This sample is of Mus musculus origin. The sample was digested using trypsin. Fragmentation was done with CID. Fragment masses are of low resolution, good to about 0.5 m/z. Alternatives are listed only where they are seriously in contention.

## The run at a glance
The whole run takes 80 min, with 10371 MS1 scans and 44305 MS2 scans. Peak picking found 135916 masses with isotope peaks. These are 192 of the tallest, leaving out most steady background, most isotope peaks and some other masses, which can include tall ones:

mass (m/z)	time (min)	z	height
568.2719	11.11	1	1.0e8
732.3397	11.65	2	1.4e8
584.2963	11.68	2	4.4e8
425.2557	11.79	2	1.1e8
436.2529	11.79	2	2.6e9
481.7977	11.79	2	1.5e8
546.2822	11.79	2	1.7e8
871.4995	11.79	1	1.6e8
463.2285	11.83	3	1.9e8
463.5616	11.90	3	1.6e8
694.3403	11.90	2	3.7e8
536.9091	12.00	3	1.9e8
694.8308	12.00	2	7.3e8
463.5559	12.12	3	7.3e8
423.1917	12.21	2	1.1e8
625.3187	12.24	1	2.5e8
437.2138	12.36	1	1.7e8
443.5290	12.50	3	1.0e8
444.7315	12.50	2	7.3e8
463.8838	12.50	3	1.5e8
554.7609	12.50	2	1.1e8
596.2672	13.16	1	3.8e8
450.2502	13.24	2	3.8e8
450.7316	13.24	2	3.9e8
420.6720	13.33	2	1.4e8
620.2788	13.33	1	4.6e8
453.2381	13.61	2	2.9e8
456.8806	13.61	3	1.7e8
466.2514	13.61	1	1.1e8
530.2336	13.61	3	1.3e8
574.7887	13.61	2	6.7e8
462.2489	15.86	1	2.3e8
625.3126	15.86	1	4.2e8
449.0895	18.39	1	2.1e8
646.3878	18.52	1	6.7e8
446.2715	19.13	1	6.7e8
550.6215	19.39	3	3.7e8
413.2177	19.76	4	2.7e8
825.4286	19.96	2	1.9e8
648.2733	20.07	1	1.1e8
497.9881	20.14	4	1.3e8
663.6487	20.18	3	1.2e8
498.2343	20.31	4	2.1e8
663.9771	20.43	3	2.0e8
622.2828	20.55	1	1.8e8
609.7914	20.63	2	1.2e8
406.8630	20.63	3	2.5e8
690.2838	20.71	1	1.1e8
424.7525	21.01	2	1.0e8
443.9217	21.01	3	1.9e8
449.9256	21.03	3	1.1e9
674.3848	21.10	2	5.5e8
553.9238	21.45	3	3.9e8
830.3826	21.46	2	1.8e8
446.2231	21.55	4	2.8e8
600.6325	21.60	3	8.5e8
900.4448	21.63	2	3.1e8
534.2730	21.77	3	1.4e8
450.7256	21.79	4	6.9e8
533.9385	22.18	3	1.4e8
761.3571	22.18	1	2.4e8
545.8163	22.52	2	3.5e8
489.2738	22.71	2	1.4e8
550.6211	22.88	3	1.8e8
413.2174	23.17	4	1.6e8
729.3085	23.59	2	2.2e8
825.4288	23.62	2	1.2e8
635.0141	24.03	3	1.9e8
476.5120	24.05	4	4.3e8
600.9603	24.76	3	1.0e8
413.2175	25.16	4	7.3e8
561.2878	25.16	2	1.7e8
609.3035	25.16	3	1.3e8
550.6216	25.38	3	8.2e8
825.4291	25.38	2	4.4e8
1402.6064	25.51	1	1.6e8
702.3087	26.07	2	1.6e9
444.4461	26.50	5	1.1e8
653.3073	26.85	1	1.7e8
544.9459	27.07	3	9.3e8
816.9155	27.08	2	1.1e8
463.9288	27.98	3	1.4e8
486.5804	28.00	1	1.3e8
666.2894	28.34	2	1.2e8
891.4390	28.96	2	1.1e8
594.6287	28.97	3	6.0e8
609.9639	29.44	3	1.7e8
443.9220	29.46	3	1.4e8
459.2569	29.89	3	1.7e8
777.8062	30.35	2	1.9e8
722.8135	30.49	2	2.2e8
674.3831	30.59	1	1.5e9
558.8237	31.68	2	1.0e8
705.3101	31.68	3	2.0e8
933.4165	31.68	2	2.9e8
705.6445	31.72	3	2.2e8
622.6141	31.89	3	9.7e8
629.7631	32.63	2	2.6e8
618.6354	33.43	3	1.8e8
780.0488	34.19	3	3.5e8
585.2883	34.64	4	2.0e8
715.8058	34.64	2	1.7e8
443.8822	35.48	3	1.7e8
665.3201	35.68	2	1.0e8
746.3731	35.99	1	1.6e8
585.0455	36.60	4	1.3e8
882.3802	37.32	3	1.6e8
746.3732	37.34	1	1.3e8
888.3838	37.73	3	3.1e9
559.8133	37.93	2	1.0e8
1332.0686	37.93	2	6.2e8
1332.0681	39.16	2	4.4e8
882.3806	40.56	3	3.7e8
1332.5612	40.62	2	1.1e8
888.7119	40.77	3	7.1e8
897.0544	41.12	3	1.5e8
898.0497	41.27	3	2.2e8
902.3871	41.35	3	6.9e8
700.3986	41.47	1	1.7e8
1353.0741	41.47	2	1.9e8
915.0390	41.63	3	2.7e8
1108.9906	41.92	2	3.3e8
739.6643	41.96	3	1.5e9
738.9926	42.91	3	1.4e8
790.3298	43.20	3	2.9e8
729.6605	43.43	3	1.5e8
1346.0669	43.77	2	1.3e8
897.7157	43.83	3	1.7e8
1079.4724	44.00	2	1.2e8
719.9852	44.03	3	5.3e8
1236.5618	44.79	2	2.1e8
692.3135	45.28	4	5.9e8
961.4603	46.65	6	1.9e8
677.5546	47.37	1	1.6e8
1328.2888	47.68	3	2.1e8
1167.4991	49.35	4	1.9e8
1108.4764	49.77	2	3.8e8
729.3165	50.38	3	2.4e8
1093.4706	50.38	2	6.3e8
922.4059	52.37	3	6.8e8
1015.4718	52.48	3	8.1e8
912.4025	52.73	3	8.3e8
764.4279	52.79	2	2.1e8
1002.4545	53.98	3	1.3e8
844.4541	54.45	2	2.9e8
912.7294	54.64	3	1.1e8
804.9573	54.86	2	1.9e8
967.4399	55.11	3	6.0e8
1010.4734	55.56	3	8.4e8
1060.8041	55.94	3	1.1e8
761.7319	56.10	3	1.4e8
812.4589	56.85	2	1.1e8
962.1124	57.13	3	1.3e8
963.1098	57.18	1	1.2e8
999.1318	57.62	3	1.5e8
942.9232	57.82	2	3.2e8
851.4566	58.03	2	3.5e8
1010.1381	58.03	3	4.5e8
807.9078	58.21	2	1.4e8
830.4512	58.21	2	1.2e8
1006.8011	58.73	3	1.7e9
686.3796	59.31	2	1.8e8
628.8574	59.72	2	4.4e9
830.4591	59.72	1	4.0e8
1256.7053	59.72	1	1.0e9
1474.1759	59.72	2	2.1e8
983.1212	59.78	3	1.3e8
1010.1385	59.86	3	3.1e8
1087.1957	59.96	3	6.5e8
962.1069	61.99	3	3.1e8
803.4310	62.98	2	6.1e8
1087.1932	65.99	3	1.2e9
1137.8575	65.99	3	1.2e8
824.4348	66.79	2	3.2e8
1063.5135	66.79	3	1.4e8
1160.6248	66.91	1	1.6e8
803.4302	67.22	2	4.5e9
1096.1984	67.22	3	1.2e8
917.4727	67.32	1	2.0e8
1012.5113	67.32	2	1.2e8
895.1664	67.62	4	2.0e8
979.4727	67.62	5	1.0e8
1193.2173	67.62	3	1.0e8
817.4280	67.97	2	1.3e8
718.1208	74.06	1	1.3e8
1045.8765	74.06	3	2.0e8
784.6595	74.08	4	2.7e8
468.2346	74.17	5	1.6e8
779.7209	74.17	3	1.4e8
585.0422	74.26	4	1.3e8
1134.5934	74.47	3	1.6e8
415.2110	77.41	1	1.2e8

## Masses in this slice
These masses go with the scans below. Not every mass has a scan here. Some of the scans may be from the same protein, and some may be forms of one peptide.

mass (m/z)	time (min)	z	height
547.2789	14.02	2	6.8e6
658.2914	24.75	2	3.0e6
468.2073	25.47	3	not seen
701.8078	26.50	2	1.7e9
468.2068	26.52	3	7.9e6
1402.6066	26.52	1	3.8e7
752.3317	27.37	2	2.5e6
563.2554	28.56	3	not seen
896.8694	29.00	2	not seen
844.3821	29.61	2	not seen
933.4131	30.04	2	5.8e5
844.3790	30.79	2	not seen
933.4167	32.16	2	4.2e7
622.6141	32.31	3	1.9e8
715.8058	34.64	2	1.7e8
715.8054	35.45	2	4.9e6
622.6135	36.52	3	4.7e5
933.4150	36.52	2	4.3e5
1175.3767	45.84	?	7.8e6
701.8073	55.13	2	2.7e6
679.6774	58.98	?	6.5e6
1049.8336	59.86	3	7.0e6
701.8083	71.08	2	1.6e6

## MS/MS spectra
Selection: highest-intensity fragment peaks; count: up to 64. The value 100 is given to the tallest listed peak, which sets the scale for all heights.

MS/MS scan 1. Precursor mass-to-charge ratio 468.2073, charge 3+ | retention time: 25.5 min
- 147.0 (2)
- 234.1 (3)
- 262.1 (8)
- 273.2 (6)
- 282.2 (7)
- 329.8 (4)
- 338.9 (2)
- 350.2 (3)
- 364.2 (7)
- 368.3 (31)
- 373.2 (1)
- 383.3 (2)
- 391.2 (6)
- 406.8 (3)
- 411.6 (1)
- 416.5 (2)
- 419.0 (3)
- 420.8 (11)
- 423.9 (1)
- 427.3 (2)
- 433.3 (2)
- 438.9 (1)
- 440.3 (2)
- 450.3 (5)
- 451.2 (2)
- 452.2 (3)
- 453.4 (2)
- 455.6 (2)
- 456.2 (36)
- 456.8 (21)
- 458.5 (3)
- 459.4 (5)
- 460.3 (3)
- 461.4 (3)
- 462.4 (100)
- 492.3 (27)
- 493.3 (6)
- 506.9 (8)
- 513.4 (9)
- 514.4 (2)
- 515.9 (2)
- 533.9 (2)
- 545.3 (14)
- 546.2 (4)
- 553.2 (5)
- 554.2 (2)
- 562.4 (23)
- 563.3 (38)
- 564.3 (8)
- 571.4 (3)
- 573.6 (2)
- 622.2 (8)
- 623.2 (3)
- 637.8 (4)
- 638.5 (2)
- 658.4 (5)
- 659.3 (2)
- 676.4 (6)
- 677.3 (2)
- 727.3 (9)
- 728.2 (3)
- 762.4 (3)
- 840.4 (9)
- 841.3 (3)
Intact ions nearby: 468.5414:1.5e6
Leading candidate: SC[+71.0371]GYAC[+71.0371]IATESR
Confidence in the match: 90%
From: Isthmin-1 (Ism1, A2ATD1)
Peak identities:
234.1 a2
262.1 b2 or y2
282.2 y5^2+
338.9 y6^2+
364.2 b6^2+
391.2 y3
420.8 b7^2+
456.2 b8^2+
461.4 y8^2+
462.4 precursor-H2O^3+
492.3 y4
493.3 y4 M+1
506.9 b9^2+
545.3 y5-H2O
553.2 b5
562.4 b10-H2O^2+ or y10-H2O^2+
563.3 y5
564.3 y5 M+1
676.4 y6
677.3 y6 M+1
727.3 b6
728.2 b6 M+1
840.4 b7
841.3 b7 M+1

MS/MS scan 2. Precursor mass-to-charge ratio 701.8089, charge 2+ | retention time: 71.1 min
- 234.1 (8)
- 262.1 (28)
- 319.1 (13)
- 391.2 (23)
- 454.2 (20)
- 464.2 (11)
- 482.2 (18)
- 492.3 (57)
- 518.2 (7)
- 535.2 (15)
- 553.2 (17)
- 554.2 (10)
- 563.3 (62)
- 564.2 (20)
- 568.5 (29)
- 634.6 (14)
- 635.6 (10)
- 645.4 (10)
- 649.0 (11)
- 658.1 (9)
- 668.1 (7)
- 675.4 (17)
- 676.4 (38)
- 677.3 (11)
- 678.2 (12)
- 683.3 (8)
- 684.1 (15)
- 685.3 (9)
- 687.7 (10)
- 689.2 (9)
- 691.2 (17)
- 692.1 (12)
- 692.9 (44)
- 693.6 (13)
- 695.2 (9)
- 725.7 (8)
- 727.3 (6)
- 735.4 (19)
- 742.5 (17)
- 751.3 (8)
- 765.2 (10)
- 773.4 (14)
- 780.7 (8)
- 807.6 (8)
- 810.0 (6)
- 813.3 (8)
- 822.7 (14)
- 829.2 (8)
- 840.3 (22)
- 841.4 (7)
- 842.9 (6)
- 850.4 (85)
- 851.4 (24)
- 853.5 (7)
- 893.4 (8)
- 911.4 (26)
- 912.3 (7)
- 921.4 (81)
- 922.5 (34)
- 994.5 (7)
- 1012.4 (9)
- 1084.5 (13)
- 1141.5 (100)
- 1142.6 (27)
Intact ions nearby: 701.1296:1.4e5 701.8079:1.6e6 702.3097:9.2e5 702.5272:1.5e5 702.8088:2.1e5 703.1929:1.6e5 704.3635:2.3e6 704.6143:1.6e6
The same neutral mass as scan 1, in a different charge state, but 46 min later. Shared peaks include that scan's b5, b6, b7, y3, y4, y5 and y6.
Leading candidate: SC[+71.0371]GYAC[+71.0371]IATESR
Confidence in the match: 90%
From: Isthmin-1 (Ism1, A2ATD1)
Peak identities:
234.1 a2
262.1 b2 or y2
319.1 b3
391.2 y3
454.2 a4
464.2 b4-H2O
482.2 b4
492.3 y4
535.2 b5-H2O
553.2 b5
563.3 y5
564.2 y5 M+1
676.4 y6
677.3 y6 M+1
692.9 precursor-H2O^2+
727.3 b6
840.3 b7
841.4 b7 M+1
850.4 y7
851.4 y7 M+1
893.4 b8-H2O
911.4 b8
912.3 b8 M+1
921.4 y8
922.5 y8 M+1
994.5 b9-H2O
1012.4 b9
1084.5 y9
1141.5 y10
1142.6 y10 M+1

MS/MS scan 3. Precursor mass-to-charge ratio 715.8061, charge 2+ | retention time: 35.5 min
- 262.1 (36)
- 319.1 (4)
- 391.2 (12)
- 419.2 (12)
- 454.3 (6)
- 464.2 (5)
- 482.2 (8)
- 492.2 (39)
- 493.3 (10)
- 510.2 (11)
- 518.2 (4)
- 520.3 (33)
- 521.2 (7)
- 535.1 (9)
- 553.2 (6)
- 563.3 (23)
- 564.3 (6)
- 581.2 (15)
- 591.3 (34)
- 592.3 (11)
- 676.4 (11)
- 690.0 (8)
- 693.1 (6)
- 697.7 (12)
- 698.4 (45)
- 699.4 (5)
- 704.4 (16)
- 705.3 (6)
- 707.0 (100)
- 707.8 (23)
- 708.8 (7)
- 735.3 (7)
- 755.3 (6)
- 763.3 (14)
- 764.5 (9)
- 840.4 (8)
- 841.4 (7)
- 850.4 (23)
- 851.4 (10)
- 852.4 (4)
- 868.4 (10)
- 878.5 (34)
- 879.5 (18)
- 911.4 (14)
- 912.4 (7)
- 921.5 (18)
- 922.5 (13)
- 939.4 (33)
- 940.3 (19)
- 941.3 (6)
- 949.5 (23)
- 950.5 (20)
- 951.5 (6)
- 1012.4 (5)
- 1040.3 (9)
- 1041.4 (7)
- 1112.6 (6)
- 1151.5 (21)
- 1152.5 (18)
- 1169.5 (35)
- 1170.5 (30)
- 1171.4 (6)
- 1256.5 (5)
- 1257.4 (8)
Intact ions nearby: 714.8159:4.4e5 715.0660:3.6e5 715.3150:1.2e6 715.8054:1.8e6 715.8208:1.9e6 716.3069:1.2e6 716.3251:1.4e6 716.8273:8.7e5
Leading candidate: no reliable match

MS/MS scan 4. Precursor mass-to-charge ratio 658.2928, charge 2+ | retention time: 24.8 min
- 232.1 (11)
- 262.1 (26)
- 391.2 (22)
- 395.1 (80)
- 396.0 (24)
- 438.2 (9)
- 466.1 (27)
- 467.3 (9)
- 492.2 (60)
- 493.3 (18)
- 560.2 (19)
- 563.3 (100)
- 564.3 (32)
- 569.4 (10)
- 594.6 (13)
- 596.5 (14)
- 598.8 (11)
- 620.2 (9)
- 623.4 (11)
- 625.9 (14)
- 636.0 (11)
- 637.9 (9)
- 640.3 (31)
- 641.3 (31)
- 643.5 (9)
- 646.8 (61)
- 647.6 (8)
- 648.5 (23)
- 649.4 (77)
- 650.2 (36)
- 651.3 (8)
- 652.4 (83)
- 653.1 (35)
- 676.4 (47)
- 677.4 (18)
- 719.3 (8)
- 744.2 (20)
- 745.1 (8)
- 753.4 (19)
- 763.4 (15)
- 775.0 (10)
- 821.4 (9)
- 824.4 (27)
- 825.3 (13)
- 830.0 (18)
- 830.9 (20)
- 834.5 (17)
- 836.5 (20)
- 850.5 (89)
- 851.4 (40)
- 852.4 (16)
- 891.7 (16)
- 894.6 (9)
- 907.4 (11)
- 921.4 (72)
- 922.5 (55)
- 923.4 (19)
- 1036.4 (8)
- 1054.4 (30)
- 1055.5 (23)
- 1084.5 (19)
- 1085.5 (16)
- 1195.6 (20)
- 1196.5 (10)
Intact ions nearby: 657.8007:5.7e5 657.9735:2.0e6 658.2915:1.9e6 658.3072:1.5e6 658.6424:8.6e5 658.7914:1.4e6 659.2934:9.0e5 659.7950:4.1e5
Against scan 1, the neutral mass is about 87.03 Da lighter. The peaks in common include that scan's y3, y4, y5 and y6. Moved by the same mass: scan 1's b5 to 466.1 (b4 here), b6 to 640.3 (b5 here), b7 to 753.4 (b6 here).
Leading candidate: C[+71.0371]GYAC[+71.0371]IATESR
Confidence in the match: 90%
From: Isthmin-1 (Ism1, A2ATD1)
Peak identities:
232.1 b2
262.1 y2
391.2 y3
395.1 b3
396.0 b3 M+1
438.2 a4
466.1 b4
467.3 b4 M+1
492.2 y4
493.3 y4 M+1
563.3 y5
564.3 y5 M+1
640.3 b5
649.4 precursor-H2O^2+
676.4 y6
677.4 y6 M+1
753.4 b6
824.4 b7
825.3 b7 M+1
850.5 y7
851.4 y7 M+1
907.4 b8-H2O
921.4 y8
922.5 y8 M+1
1036.4 b9-H2O
1054.4 b9
1055.5 b9 M+1
1084.5 y9
1085.5 y9 M+1

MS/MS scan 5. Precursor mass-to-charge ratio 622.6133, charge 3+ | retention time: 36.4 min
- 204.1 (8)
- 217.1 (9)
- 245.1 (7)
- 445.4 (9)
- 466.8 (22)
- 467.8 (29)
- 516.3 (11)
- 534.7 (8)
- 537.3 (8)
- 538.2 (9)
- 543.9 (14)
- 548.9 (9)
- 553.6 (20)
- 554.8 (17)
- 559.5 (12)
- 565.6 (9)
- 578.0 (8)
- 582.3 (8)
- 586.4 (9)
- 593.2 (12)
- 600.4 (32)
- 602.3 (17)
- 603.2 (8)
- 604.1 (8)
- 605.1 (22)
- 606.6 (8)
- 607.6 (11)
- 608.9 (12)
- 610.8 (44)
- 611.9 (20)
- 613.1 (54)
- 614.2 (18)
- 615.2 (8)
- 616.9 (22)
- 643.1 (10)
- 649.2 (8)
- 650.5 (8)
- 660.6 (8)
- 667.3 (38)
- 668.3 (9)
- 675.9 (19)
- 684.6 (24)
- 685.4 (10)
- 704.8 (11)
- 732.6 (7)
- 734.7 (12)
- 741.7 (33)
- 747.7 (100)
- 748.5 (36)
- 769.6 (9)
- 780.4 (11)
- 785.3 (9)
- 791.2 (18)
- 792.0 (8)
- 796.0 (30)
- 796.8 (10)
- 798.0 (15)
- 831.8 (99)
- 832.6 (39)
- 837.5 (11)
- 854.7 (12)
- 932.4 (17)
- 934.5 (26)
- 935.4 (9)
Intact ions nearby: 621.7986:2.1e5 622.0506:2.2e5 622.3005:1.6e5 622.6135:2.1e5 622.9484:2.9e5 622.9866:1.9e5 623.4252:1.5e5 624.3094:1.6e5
Leading candidate: TC[+71.0371]DRPNC[+71.0371]PGIEDTFR
Confidence in the match: 90%
From: Isthmin-1 (Ism1, A2ATD1)
Peak identities:
466.8 b7^2+
467.8 y8^2+
534.7 b9-H2O^2+
538.2 y4
543.9 b9^2+
600.4 b10^2+
616.9 precursor-H2O^3+
660.6 y11^2+
667.3 y5
668.3 y5 M+1
780.4 y6
796.0 y13^2+
837.5 y7
932.4 b7
934.5 y8
935.4 y8 M+1

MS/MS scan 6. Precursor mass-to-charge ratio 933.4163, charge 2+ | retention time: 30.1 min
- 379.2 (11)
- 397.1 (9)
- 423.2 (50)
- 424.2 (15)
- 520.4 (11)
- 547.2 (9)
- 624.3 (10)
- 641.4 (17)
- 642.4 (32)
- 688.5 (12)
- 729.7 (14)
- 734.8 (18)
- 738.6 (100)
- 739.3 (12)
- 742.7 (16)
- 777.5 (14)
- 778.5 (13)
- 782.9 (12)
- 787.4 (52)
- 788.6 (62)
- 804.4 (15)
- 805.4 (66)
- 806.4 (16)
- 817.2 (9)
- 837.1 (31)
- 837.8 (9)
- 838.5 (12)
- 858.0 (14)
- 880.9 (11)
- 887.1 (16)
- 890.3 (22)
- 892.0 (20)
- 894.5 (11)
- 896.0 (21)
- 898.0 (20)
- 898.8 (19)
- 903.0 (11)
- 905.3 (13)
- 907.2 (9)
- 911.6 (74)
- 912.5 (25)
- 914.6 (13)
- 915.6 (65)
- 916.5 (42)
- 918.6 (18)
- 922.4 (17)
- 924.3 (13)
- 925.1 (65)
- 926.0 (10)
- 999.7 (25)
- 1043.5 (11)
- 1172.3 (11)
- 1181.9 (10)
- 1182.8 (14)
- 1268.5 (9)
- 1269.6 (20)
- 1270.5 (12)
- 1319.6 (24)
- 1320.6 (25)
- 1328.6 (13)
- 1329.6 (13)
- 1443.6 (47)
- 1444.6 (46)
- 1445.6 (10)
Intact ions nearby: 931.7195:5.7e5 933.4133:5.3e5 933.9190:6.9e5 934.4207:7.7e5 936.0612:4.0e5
Leading candidate: TC[+71.0371]DRPNC[+71.0371]PGIEDTFR
Confidence in the match: 90%
From: Isthmin-1 (Ism1, A2ATD1)
Peak identities:
423.2 y3
424.2 y3 M+1
547.2 b4
738.6 y12^2+
837.1 y7
924.3 precursor-H2O^2+
1319.6 y11
1320.6 y11 M+1
1328.6 b11
1329.6 b11 M+1
1443.6 b12
1444.6 b12 M+1

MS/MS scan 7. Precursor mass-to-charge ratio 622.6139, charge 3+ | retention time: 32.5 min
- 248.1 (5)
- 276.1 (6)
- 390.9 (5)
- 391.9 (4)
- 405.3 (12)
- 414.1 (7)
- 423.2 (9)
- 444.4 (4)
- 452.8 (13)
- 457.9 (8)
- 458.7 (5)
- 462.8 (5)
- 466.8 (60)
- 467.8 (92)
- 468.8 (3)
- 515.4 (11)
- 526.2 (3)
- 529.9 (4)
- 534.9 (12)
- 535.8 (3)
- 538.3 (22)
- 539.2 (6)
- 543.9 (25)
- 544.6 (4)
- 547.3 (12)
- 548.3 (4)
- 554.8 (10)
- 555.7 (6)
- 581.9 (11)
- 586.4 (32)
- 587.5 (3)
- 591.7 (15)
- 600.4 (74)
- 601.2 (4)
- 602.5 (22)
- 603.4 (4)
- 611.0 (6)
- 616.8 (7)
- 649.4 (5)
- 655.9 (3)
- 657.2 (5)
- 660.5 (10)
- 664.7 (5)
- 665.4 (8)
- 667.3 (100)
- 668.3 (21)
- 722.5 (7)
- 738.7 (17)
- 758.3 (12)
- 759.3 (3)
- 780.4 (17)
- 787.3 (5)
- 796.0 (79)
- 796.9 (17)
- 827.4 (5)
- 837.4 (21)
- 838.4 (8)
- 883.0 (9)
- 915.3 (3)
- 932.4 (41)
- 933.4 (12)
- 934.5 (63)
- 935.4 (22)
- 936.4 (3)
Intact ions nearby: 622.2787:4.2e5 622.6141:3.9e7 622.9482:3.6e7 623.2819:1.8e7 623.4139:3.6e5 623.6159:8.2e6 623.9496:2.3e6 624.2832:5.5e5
Same precursor as scan 5, but 4 min earlier. Recurring here: that scan's y4, y5, y6, y7, y8, y8^2+, y11^2+ and y13^2+.
Leading candidate: TC[+71.0371]DRPNC[+71.0371]PGIEDTFR
Confidence in the match: 90%
From: Isthmin-1 (Ism1, A2ATD1)
Peak identities:
248.1 a2
276.1 b2
405.3 y3-H2O
423.2 y3
466.8 b7^2+
467.8 y8^2+
515.4 b8^2+
534.9 b9-H2O^2+
538.3 y4
539.2 y4 M+1
543.9 b9^2+
547.3 b4
548.3 b4 M+1
554.8 y9^2+
600.4 b10^2+
649.4 y5-H2O
660.5 y11^2+
667.3 y5
668.3 y5 M+1
738.7 y12^2+
758.3 b6
759.3 b6 M+1
780.4 y6
796.0 y13^2+
837.4 y7
838.4 y7 M+1
883.0 y14^2+
915.3 b7-NH3
932.4 b7
933.4 b7 M+1
934.5 y8
935.4 y8 M+1

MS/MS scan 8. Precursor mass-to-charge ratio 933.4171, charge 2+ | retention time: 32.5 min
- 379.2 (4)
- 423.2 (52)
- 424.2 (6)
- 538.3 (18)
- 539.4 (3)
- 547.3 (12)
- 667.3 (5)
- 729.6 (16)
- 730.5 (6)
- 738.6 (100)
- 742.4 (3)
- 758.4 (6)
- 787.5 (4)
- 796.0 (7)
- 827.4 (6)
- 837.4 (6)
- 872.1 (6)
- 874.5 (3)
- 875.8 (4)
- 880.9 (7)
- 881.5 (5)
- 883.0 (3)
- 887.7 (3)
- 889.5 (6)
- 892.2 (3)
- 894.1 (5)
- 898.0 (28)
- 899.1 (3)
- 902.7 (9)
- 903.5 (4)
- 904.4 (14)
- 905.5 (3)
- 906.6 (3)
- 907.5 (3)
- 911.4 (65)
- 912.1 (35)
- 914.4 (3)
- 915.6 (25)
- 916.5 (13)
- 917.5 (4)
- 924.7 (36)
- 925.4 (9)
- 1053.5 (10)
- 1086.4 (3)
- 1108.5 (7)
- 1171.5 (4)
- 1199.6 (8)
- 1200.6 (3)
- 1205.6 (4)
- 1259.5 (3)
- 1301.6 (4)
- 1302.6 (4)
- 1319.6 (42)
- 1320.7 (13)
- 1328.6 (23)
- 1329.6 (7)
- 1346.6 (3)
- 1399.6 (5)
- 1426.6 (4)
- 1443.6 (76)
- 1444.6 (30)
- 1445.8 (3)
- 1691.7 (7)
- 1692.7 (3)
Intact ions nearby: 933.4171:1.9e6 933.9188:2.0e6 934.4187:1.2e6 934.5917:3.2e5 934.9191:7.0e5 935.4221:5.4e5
The same neutral mass as scan 7, at another charge and at about the same time. Shared peaks include scan 7's b6, y3, y4, y5, y7, y12^2+, y13^2+ and y14^2+.
Leading candidate: TC[+71.0371]DRPNC[+71.0371]PGIEDTFR
Confidence in the match: 90%
From: Isthmin-1 (Ism1, A2ATD1)
Peak identities:
423.2 y3
424.2 y3 M+1
538.3 y4
539.4 y4 M+1
547.3 b4
667.3 y5
729.6 y12-H2O^2+
738.6 y12^2+
758.4 b6
796.0 y13^2+
837.4 y7
883.0 y14^2+
904.4 a7
914.4 b7-H2O
924.7 precursor-H2O^2+
1086.4 b9
1108.5 y9
1171.5 a10
1199.6 b10
1200.6 b10 M+1
1205.6 y10-NH3
1301.6 y11-H2O
1302.6 y11-NH3
1319.6 y11
1320.7 y11 M+1
1328.6 b11
1329.6 b11 M+1
1426.6 b12-NH3
1443.6 b12
1444.6 b12 M+1
1691.7 b14
1692.7 b14 M+1

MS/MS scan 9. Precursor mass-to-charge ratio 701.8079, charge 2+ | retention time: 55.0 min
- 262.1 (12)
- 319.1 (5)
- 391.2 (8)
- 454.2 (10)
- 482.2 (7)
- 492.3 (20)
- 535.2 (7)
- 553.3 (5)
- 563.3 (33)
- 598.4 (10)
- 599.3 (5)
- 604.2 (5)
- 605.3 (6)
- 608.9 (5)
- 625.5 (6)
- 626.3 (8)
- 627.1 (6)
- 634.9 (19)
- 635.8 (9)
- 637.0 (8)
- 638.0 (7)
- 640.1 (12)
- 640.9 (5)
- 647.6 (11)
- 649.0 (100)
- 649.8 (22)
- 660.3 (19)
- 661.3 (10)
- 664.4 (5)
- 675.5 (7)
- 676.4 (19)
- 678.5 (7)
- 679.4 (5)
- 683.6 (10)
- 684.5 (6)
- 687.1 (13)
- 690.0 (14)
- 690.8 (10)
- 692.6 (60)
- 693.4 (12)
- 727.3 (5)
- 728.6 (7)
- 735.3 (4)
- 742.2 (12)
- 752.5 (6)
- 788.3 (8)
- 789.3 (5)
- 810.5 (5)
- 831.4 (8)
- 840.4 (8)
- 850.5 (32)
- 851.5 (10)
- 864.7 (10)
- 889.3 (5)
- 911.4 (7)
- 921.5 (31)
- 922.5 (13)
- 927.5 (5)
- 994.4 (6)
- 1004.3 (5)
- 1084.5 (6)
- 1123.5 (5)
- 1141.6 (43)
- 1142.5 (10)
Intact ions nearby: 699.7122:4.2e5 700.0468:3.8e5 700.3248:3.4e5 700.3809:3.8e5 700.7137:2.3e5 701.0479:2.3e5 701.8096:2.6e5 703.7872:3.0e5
Same neutral mass as scan 1, at another charge, but 30 min later. The peaks in common include that scan's b5, b6, b7, y3, y4, y5 and y6.
Leading candidate: SC[+71.0371]GYAC[+71.0371]IATESR
Confidence in the match: 90%
From: Isthmin-1 (Ism1, A2ATD1)
Peak identities:
262.1 b2 or y2
319.1 b3
391.2 y3
454.2 a4
482.2 b4
492.3 y4
535.2 b5-H2O
553.3 b5
563.3 y5
676.4 y6
692.6 precursor-H2O^2+
727.3 b6
840.4 b7
850.5 y7
851.5 y7 M+1
911.4 b8
921.5 y8
922.5 y8 M+1
994.4 b9-H2O
1084.5 y9
1141.6 y10
1142.5 y10 M+1

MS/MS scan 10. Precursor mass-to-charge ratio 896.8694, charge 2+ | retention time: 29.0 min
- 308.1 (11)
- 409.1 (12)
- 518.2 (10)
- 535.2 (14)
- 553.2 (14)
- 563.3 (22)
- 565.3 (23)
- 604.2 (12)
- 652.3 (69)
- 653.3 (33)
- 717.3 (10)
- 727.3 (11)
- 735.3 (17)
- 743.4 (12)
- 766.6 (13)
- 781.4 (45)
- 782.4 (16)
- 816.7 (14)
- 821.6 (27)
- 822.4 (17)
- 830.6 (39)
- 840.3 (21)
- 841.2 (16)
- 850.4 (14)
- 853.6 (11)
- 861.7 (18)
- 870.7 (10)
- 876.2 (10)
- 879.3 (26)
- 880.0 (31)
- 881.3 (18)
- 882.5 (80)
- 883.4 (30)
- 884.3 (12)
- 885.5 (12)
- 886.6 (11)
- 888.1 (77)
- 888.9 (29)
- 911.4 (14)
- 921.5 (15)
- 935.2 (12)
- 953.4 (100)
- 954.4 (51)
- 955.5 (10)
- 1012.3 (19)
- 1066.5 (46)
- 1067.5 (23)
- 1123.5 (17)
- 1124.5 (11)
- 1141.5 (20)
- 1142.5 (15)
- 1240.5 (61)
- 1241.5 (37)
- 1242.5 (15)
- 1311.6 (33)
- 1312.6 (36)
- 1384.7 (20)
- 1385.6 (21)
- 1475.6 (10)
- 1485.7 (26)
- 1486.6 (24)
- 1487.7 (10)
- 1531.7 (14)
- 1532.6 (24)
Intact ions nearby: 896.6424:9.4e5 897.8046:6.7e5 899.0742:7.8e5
Compared with scan 2, this peptide measures about 390.12 Da heavier. The peaks in common include that scan's b5, b6, b7, b8 and b9. Moved by the same mass: that scan's y3 to 781.4 (y6 here), y4 to 882.5 (y7 here), y5 to 953.4 (y8 here), y6 to 1066.5 (y9 here), y7 to 1240.5 (y10 here).
Leading candidate: SC[+71.0371]GYAC[+71.0371]IATESRTC[+71.0371]D
Confidence in the match: 90%
From: Isthmin-1 (Ism1, A2ATD1)
Peak identities:
308.1 y2
409.1 y3
535.2 b5-H2O
553.2 b5
565.3 y4
652.3 y5
653.3 y5 M+1
727.3 b6
743.4 b13^2+
766.6 y13^2+
781.4 y6
782.4 y6 M+1
830.6 b14^2+
840.3 b7
853.6 y14^2+
882.5 y7
883.4 y7 M+1
888.1 precursor-H2O^2+
911.4 b8
953.4 y8
954.4 y8 M+1
1012.3 b9
1066.5 y9
1067.5 y9 M+1
1123.5 b10-H2O
1124.5 b10-H2O M+1
1141.5 b10
1142.5 b10 M+1
1240.5 y10
1241.5 y10 M+1
1311.6 y11
1384.7 b12
1385.6 b12 M+1
1485.7 b13
1486.6 b13 M+1
1531.7 y13

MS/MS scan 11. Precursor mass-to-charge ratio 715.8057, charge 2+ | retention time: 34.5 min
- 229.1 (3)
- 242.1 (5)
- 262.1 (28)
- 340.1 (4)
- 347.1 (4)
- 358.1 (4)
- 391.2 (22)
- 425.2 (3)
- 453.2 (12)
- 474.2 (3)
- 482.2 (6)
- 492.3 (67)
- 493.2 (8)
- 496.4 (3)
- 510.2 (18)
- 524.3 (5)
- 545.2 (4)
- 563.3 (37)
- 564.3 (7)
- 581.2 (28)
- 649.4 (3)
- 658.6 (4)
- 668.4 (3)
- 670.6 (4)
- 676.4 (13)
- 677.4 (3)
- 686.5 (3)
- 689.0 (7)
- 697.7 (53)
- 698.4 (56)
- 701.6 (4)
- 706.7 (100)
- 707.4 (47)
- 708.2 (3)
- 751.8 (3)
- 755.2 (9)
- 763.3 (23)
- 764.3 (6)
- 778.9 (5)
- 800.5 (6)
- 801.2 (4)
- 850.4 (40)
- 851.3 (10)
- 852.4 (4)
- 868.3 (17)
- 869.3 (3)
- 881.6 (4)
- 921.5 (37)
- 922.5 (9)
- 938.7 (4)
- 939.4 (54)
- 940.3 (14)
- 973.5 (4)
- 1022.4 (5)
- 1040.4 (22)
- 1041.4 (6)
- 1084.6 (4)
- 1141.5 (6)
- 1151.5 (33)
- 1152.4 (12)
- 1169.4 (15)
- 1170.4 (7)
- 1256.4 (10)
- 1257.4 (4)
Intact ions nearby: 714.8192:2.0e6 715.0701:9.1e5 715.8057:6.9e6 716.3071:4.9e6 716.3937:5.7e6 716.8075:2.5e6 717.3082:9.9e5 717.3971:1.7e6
Leading candidate: [+27.9949]-SC[+71.0371]GYAC[+71.0371]IATESR
Confidence in the match: 40%
Other candidates: anything else [60%]
From: Isthmin-1 (Ism1, A2ATD1), if the peptide is right
Peak identities:
262.1 y2 or a2
347.1 b3
391.2 y3
474.2 y4-H2O
482.2 a4
492.3 y4
493.2 y4 M+1
510.2 b4
545.2 y5-H2O
563.3 y5
564.3 y5 M+1
581.2 b5
676.4 y6
677.4 y6 M+1
706.7 precursor-H2O^2+
755.2 b6
850.4 y7
851.3 y7 M+1
868.3 b7
869.3 b7 M+1
921.5 y8
922.5 y8 M+1
939.4 b8
940.3 b8 M+1
1022.4 b9-H2O
1040.4 b9
1041.4 b9 M+1
1084.6 y9
1141.5 y10
1151.5 b10-H2O
1152.4 b10-H2O M+1
1169.4 b10
1170.4 b10 M+1
1256.4 b11
1257.4 b11 M+1

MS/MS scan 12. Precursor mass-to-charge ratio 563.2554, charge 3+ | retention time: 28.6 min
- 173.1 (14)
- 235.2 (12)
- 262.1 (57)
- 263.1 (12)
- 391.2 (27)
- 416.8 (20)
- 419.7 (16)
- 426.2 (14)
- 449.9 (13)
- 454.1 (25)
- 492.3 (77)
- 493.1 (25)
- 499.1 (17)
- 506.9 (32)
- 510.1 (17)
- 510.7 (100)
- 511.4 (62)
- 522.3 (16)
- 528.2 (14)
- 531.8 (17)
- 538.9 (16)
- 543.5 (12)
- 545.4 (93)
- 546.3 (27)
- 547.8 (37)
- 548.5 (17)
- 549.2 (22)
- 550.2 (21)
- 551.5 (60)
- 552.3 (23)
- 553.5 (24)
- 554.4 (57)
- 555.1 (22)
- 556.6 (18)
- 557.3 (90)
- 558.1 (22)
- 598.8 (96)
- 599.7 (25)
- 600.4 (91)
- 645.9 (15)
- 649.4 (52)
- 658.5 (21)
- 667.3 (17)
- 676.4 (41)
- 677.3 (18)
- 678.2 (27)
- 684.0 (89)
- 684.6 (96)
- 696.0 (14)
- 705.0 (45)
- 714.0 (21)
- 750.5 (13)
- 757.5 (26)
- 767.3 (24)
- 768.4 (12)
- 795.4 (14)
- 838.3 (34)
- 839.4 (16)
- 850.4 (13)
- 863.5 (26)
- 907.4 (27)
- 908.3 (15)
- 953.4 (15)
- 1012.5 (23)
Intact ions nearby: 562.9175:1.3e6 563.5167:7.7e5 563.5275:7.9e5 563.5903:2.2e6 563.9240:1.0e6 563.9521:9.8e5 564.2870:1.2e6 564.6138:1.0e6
Leading candidate: no confident match

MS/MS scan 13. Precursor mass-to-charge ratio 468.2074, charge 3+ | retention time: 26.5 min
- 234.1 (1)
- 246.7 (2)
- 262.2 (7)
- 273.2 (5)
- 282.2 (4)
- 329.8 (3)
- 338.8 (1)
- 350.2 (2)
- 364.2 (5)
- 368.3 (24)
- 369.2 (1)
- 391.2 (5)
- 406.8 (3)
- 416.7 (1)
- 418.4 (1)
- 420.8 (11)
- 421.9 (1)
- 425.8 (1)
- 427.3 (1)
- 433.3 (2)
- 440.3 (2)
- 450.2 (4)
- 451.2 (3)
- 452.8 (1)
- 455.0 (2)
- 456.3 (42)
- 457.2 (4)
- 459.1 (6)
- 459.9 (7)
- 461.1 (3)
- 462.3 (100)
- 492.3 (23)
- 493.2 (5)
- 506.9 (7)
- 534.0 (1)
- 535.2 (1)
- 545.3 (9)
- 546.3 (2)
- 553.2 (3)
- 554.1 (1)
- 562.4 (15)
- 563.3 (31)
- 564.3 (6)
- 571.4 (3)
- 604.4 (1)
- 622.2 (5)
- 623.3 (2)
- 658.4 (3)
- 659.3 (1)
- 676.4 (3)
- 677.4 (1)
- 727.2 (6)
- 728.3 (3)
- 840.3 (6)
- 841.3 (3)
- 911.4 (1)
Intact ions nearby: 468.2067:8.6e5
The same precursor as scan 1. Shared peaks include that scan's b7^2+, b8^2+, b9^2+, y3, y4, y5, y5^2+ and y6.
Leading candidate: SC[+71.0371]GYAC[+71.0371]IATESR
Confidence in the match: 90%
From: Isthmin-1 (Ism1, A2ATD1)
Peak identities:
282.2 y5^2+
364.2 b6^2+
391.2 y3
420.8 b7^2+
456.3 b8^2+
462.3 precursor-H2O^3+
492.3 y4
493.2 y4 M+1
506.9 b9^2+
545.3 y5-H2O
553.2 b5
554.1 b5 M+1
562.4 b10-H2O^2+ or y10-H2O^2+
563.3 y5
564.3 y5 M+1
676.4 y6
677.4 y6 M+1
727.2 b6
728.3 b6 M+1
840.3 b7
841.3 b7 M+1
911.4 b8

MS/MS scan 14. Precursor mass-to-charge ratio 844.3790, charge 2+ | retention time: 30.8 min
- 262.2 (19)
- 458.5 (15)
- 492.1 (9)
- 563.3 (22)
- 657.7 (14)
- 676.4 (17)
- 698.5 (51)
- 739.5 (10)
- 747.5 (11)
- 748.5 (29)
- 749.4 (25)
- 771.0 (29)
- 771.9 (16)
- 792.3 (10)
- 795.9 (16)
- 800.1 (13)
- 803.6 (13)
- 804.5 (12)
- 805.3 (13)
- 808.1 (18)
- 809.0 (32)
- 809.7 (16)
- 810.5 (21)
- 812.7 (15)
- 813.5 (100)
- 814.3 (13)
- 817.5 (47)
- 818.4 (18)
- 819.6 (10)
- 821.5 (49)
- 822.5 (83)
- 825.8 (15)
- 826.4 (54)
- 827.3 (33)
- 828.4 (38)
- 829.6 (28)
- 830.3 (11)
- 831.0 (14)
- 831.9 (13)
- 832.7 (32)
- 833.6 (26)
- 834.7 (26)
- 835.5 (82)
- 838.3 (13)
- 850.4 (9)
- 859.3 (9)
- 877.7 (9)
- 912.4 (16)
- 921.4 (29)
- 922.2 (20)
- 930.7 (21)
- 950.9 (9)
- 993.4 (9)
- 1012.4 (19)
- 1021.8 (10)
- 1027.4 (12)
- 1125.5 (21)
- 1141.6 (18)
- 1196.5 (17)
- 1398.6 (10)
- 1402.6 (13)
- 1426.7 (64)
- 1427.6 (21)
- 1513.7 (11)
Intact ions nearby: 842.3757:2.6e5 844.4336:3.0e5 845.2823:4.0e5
Leading candidate: [+27.9949]-TRSC[+71.0371]GYAC[+71.0371]IATESR
Confidence in the match: 35%
Other candidates: anything else [65%]
From: Isthmin-1 (Ism1, A2ATD1), if the peptide is right
Peak identities:
262.2 y2
492.1 y4
563.3 y5
676.4 y6
835.5 precursor-H2O^2+
838.3 b7
850.4 y7
921.4 y8
922.2 y8 M+1
1012.4 b8
1125.5 b9
1141.6 y10
1196.5 b10
1402.6 y12
1426.7 b12
1427.6 b12 M+1
1513.7 b13

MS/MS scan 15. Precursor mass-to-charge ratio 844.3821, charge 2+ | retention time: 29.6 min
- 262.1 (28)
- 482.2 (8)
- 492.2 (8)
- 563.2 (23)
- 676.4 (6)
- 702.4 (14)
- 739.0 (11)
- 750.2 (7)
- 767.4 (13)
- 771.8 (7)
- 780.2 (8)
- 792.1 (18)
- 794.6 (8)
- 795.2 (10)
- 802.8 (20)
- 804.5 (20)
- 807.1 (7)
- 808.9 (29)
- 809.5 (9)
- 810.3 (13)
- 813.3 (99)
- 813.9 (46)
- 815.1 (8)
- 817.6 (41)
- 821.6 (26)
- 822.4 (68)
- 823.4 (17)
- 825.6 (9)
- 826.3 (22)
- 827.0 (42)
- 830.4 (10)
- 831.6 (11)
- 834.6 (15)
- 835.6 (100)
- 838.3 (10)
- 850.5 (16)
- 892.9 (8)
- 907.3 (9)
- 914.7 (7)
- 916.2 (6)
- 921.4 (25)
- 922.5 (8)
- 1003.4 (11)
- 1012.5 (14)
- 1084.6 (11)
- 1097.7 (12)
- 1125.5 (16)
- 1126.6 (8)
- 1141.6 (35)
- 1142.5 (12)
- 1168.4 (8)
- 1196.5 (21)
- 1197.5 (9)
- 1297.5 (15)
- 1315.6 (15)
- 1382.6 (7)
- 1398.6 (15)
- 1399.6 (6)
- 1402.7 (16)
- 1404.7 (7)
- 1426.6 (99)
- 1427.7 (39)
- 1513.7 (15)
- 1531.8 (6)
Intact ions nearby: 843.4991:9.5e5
Leading candidate: [+27.9949]-TRSC[+71.0371]GYAC[+71.0371]IATESR
Confidence in the match: 40%
Other candidates: anything else [60%]
From: Isthmin-1 (Ism1, A2ATD1), if the peptide is right
Peak identities:
262.1 y2
492.2 y4
563.2 y5
676.4 y6
750.2 b6-NH3
767.4 b6
780.2 y13^2+
835.6 precursor-H2O^2+
838.3 b7
850.5 y7
921.4 y8
922.5 y8 M+1
1012.5 b8
1084.6 y9
1125.5 b9
1126.6 b9 M+1
1141.6 y10
1142.5 y10 M+1
1196.5 b10
1197.5 b10 M+1
1297.5 b11
1315.6 y11
1398.6 a12
1402.7 y12
1426.6 b12
1427.7 b12 M+1
1513.7 b13

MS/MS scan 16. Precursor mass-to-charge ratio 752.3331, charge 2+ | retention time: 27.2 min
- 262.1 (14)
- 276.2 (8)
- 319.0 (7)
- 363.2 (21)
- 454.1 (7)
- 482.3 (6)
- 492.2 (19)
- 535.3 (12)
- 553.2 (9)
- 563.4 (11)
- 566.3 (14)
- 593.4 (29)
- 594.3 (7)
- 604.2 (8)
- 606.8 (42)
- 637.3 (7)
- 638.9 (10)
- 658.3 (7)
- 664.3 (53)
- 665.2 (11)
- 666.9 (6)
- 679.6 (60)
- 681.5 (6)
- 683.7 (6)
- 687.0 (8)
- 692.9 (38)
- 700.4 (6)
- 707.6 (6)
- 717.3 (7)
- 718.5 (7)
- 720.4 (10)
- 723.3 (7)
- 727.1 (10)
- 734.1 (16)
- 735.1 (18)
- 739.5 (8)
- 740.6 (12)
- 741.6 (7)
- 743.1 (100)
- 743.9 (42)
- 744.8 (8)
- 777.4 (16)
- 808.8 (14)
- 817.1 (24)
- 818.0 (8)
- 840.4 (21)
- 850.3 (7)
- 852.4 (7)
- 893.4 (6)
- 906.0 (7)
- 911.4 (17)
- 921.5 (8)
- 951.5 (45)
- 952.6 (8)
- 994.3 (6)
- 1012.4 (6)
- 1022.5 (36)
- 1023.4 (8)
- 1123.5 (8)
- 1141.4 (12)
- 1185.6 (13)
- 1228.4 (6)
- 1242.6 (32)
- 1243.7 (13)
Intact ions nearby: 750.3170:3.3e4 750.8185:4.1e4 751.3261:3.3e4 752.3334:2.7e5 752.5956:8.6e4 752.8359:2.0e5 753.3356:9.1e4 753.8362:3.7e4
Compared with scan 2, the neutral mass is about 101.05 Da heavier. Shared peaks include scan 2's b3, b4, b5, b7, b8 and b9. Shifted by that mass: scan 2's y3 to 492.2 (y4 here), y4 to 593.4 (y5 here), y5 to 664.3 (y6 here), y6 to 777.4 (y7 here), y7 to 951.5 (y8 here).
Leading candidate: SC[+71.0371]GYAC[+71.0371]IATESRT
Confidence in the match: 90%
From: Isthmin-1 (Ism1, A2ATD1)
Peak identities:
262.1 b2
276.2 y2
319.0 b3
363.2 y3
454.1 a4
482.3 b4
492.2 y4
535.3 b5-H2O
553.2 b5
593.4 y5
594.3 y5 M+1
664.3 y6
665.2 y6 M+1
692.9 b12^2+
743.1 precursor-H2O^2+
777.4 y7
840.4 b7
893.4 b8-H2O
911.4 b8
951.5 y8
952.6 y8 M+1
994.3 b9-H2O
1012.4 b9
1022.5 y9
1023.4 y9 M+1
1123.5 b10-H2O
1141.4 b10
1185.6 y10
1228.4 b11
1242.6 y11
1243.7 y11 M+1

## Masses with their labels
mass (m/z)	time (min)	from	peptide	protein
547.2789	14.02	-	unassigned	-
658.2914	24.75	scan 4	C[+71.0371]GYAC[+71.0371]IATESR	Ism1
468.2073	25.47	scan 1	SC[+71.0371]GYAC[+71.0371]IATESR	Ism1
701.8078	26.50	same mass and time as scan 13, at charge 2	SC[+71.0371]GYAC[+71.0371]IATESR	Ism1
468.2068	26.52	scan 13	SC[+71.0371]GYAC[+71.0371]IATESR	Ism1
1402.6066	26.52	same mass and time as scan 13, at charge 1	SC[+71.0371]GYAC[+71.0371]IATESR	Ism1
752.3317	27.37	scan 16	SC[+71.0371]GYAC[+71.0371]IATESRT	Ism1
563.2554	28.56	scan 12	unassigned	-
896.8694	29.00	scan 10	SC[+71.0371]GYAC[+71.0371]IATESRTC[+71.0371]D	Ism1
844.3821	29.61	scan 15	[+27.9949]-TRSC[+71.0371]GYAC[+71.0371]IATESR (only a guess)	Ism1, if the peptide is right
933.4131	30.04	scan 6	TC[+71.0371]DRPNC[+71.0371]PGIEDTFR	Ism1
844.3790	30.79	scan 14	[+27.9949]-TRSC[+71.0371]GYAC[+71.0371]IATESR (only a guess)	Ism1, if the peptide is right
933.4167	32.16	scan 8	TC[+71.0371]DRPNC[+71.0371]PGIEDTFR	Ism1
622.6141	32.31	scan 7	TC[+71.0371]DRPNC[+71.0371]PGIEDTFR	Ism1
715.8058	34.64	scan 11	[+27.9949]-SC[+71.0371]GYAC[+71.0371]IATESR (only a guess)	Ism1, if the peptide is right
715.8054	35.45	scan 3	unassigned	-
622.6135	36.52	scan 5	TC[+71.0371]DRPNC[+71.0371]PGIEDTFR	Ism1
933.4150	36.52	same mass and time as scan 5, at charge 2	TC[+71.0371]DRPNC[+71.0371]PGIEDTFR	Ism1
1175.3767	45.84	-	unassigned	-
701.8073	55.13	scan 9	SC[+71.0371]GYAC[+71.0371]IATESR	Ism1
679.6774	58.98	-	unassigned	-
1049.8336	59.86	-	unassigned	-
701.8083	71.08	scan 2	SC[+71.0371]GYAC[+71.0371]IATESR	Ism1

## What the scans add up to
- Scans 1, 2, 4, 5, 6, 7, 8, 9, 10, 13 and 16: 5 peptides of Isthmin-1 (Ism1, A2ATD1). These scans cover residues 233-259 of its 454 residues. Scans 11, 14 and 15 may belong here too.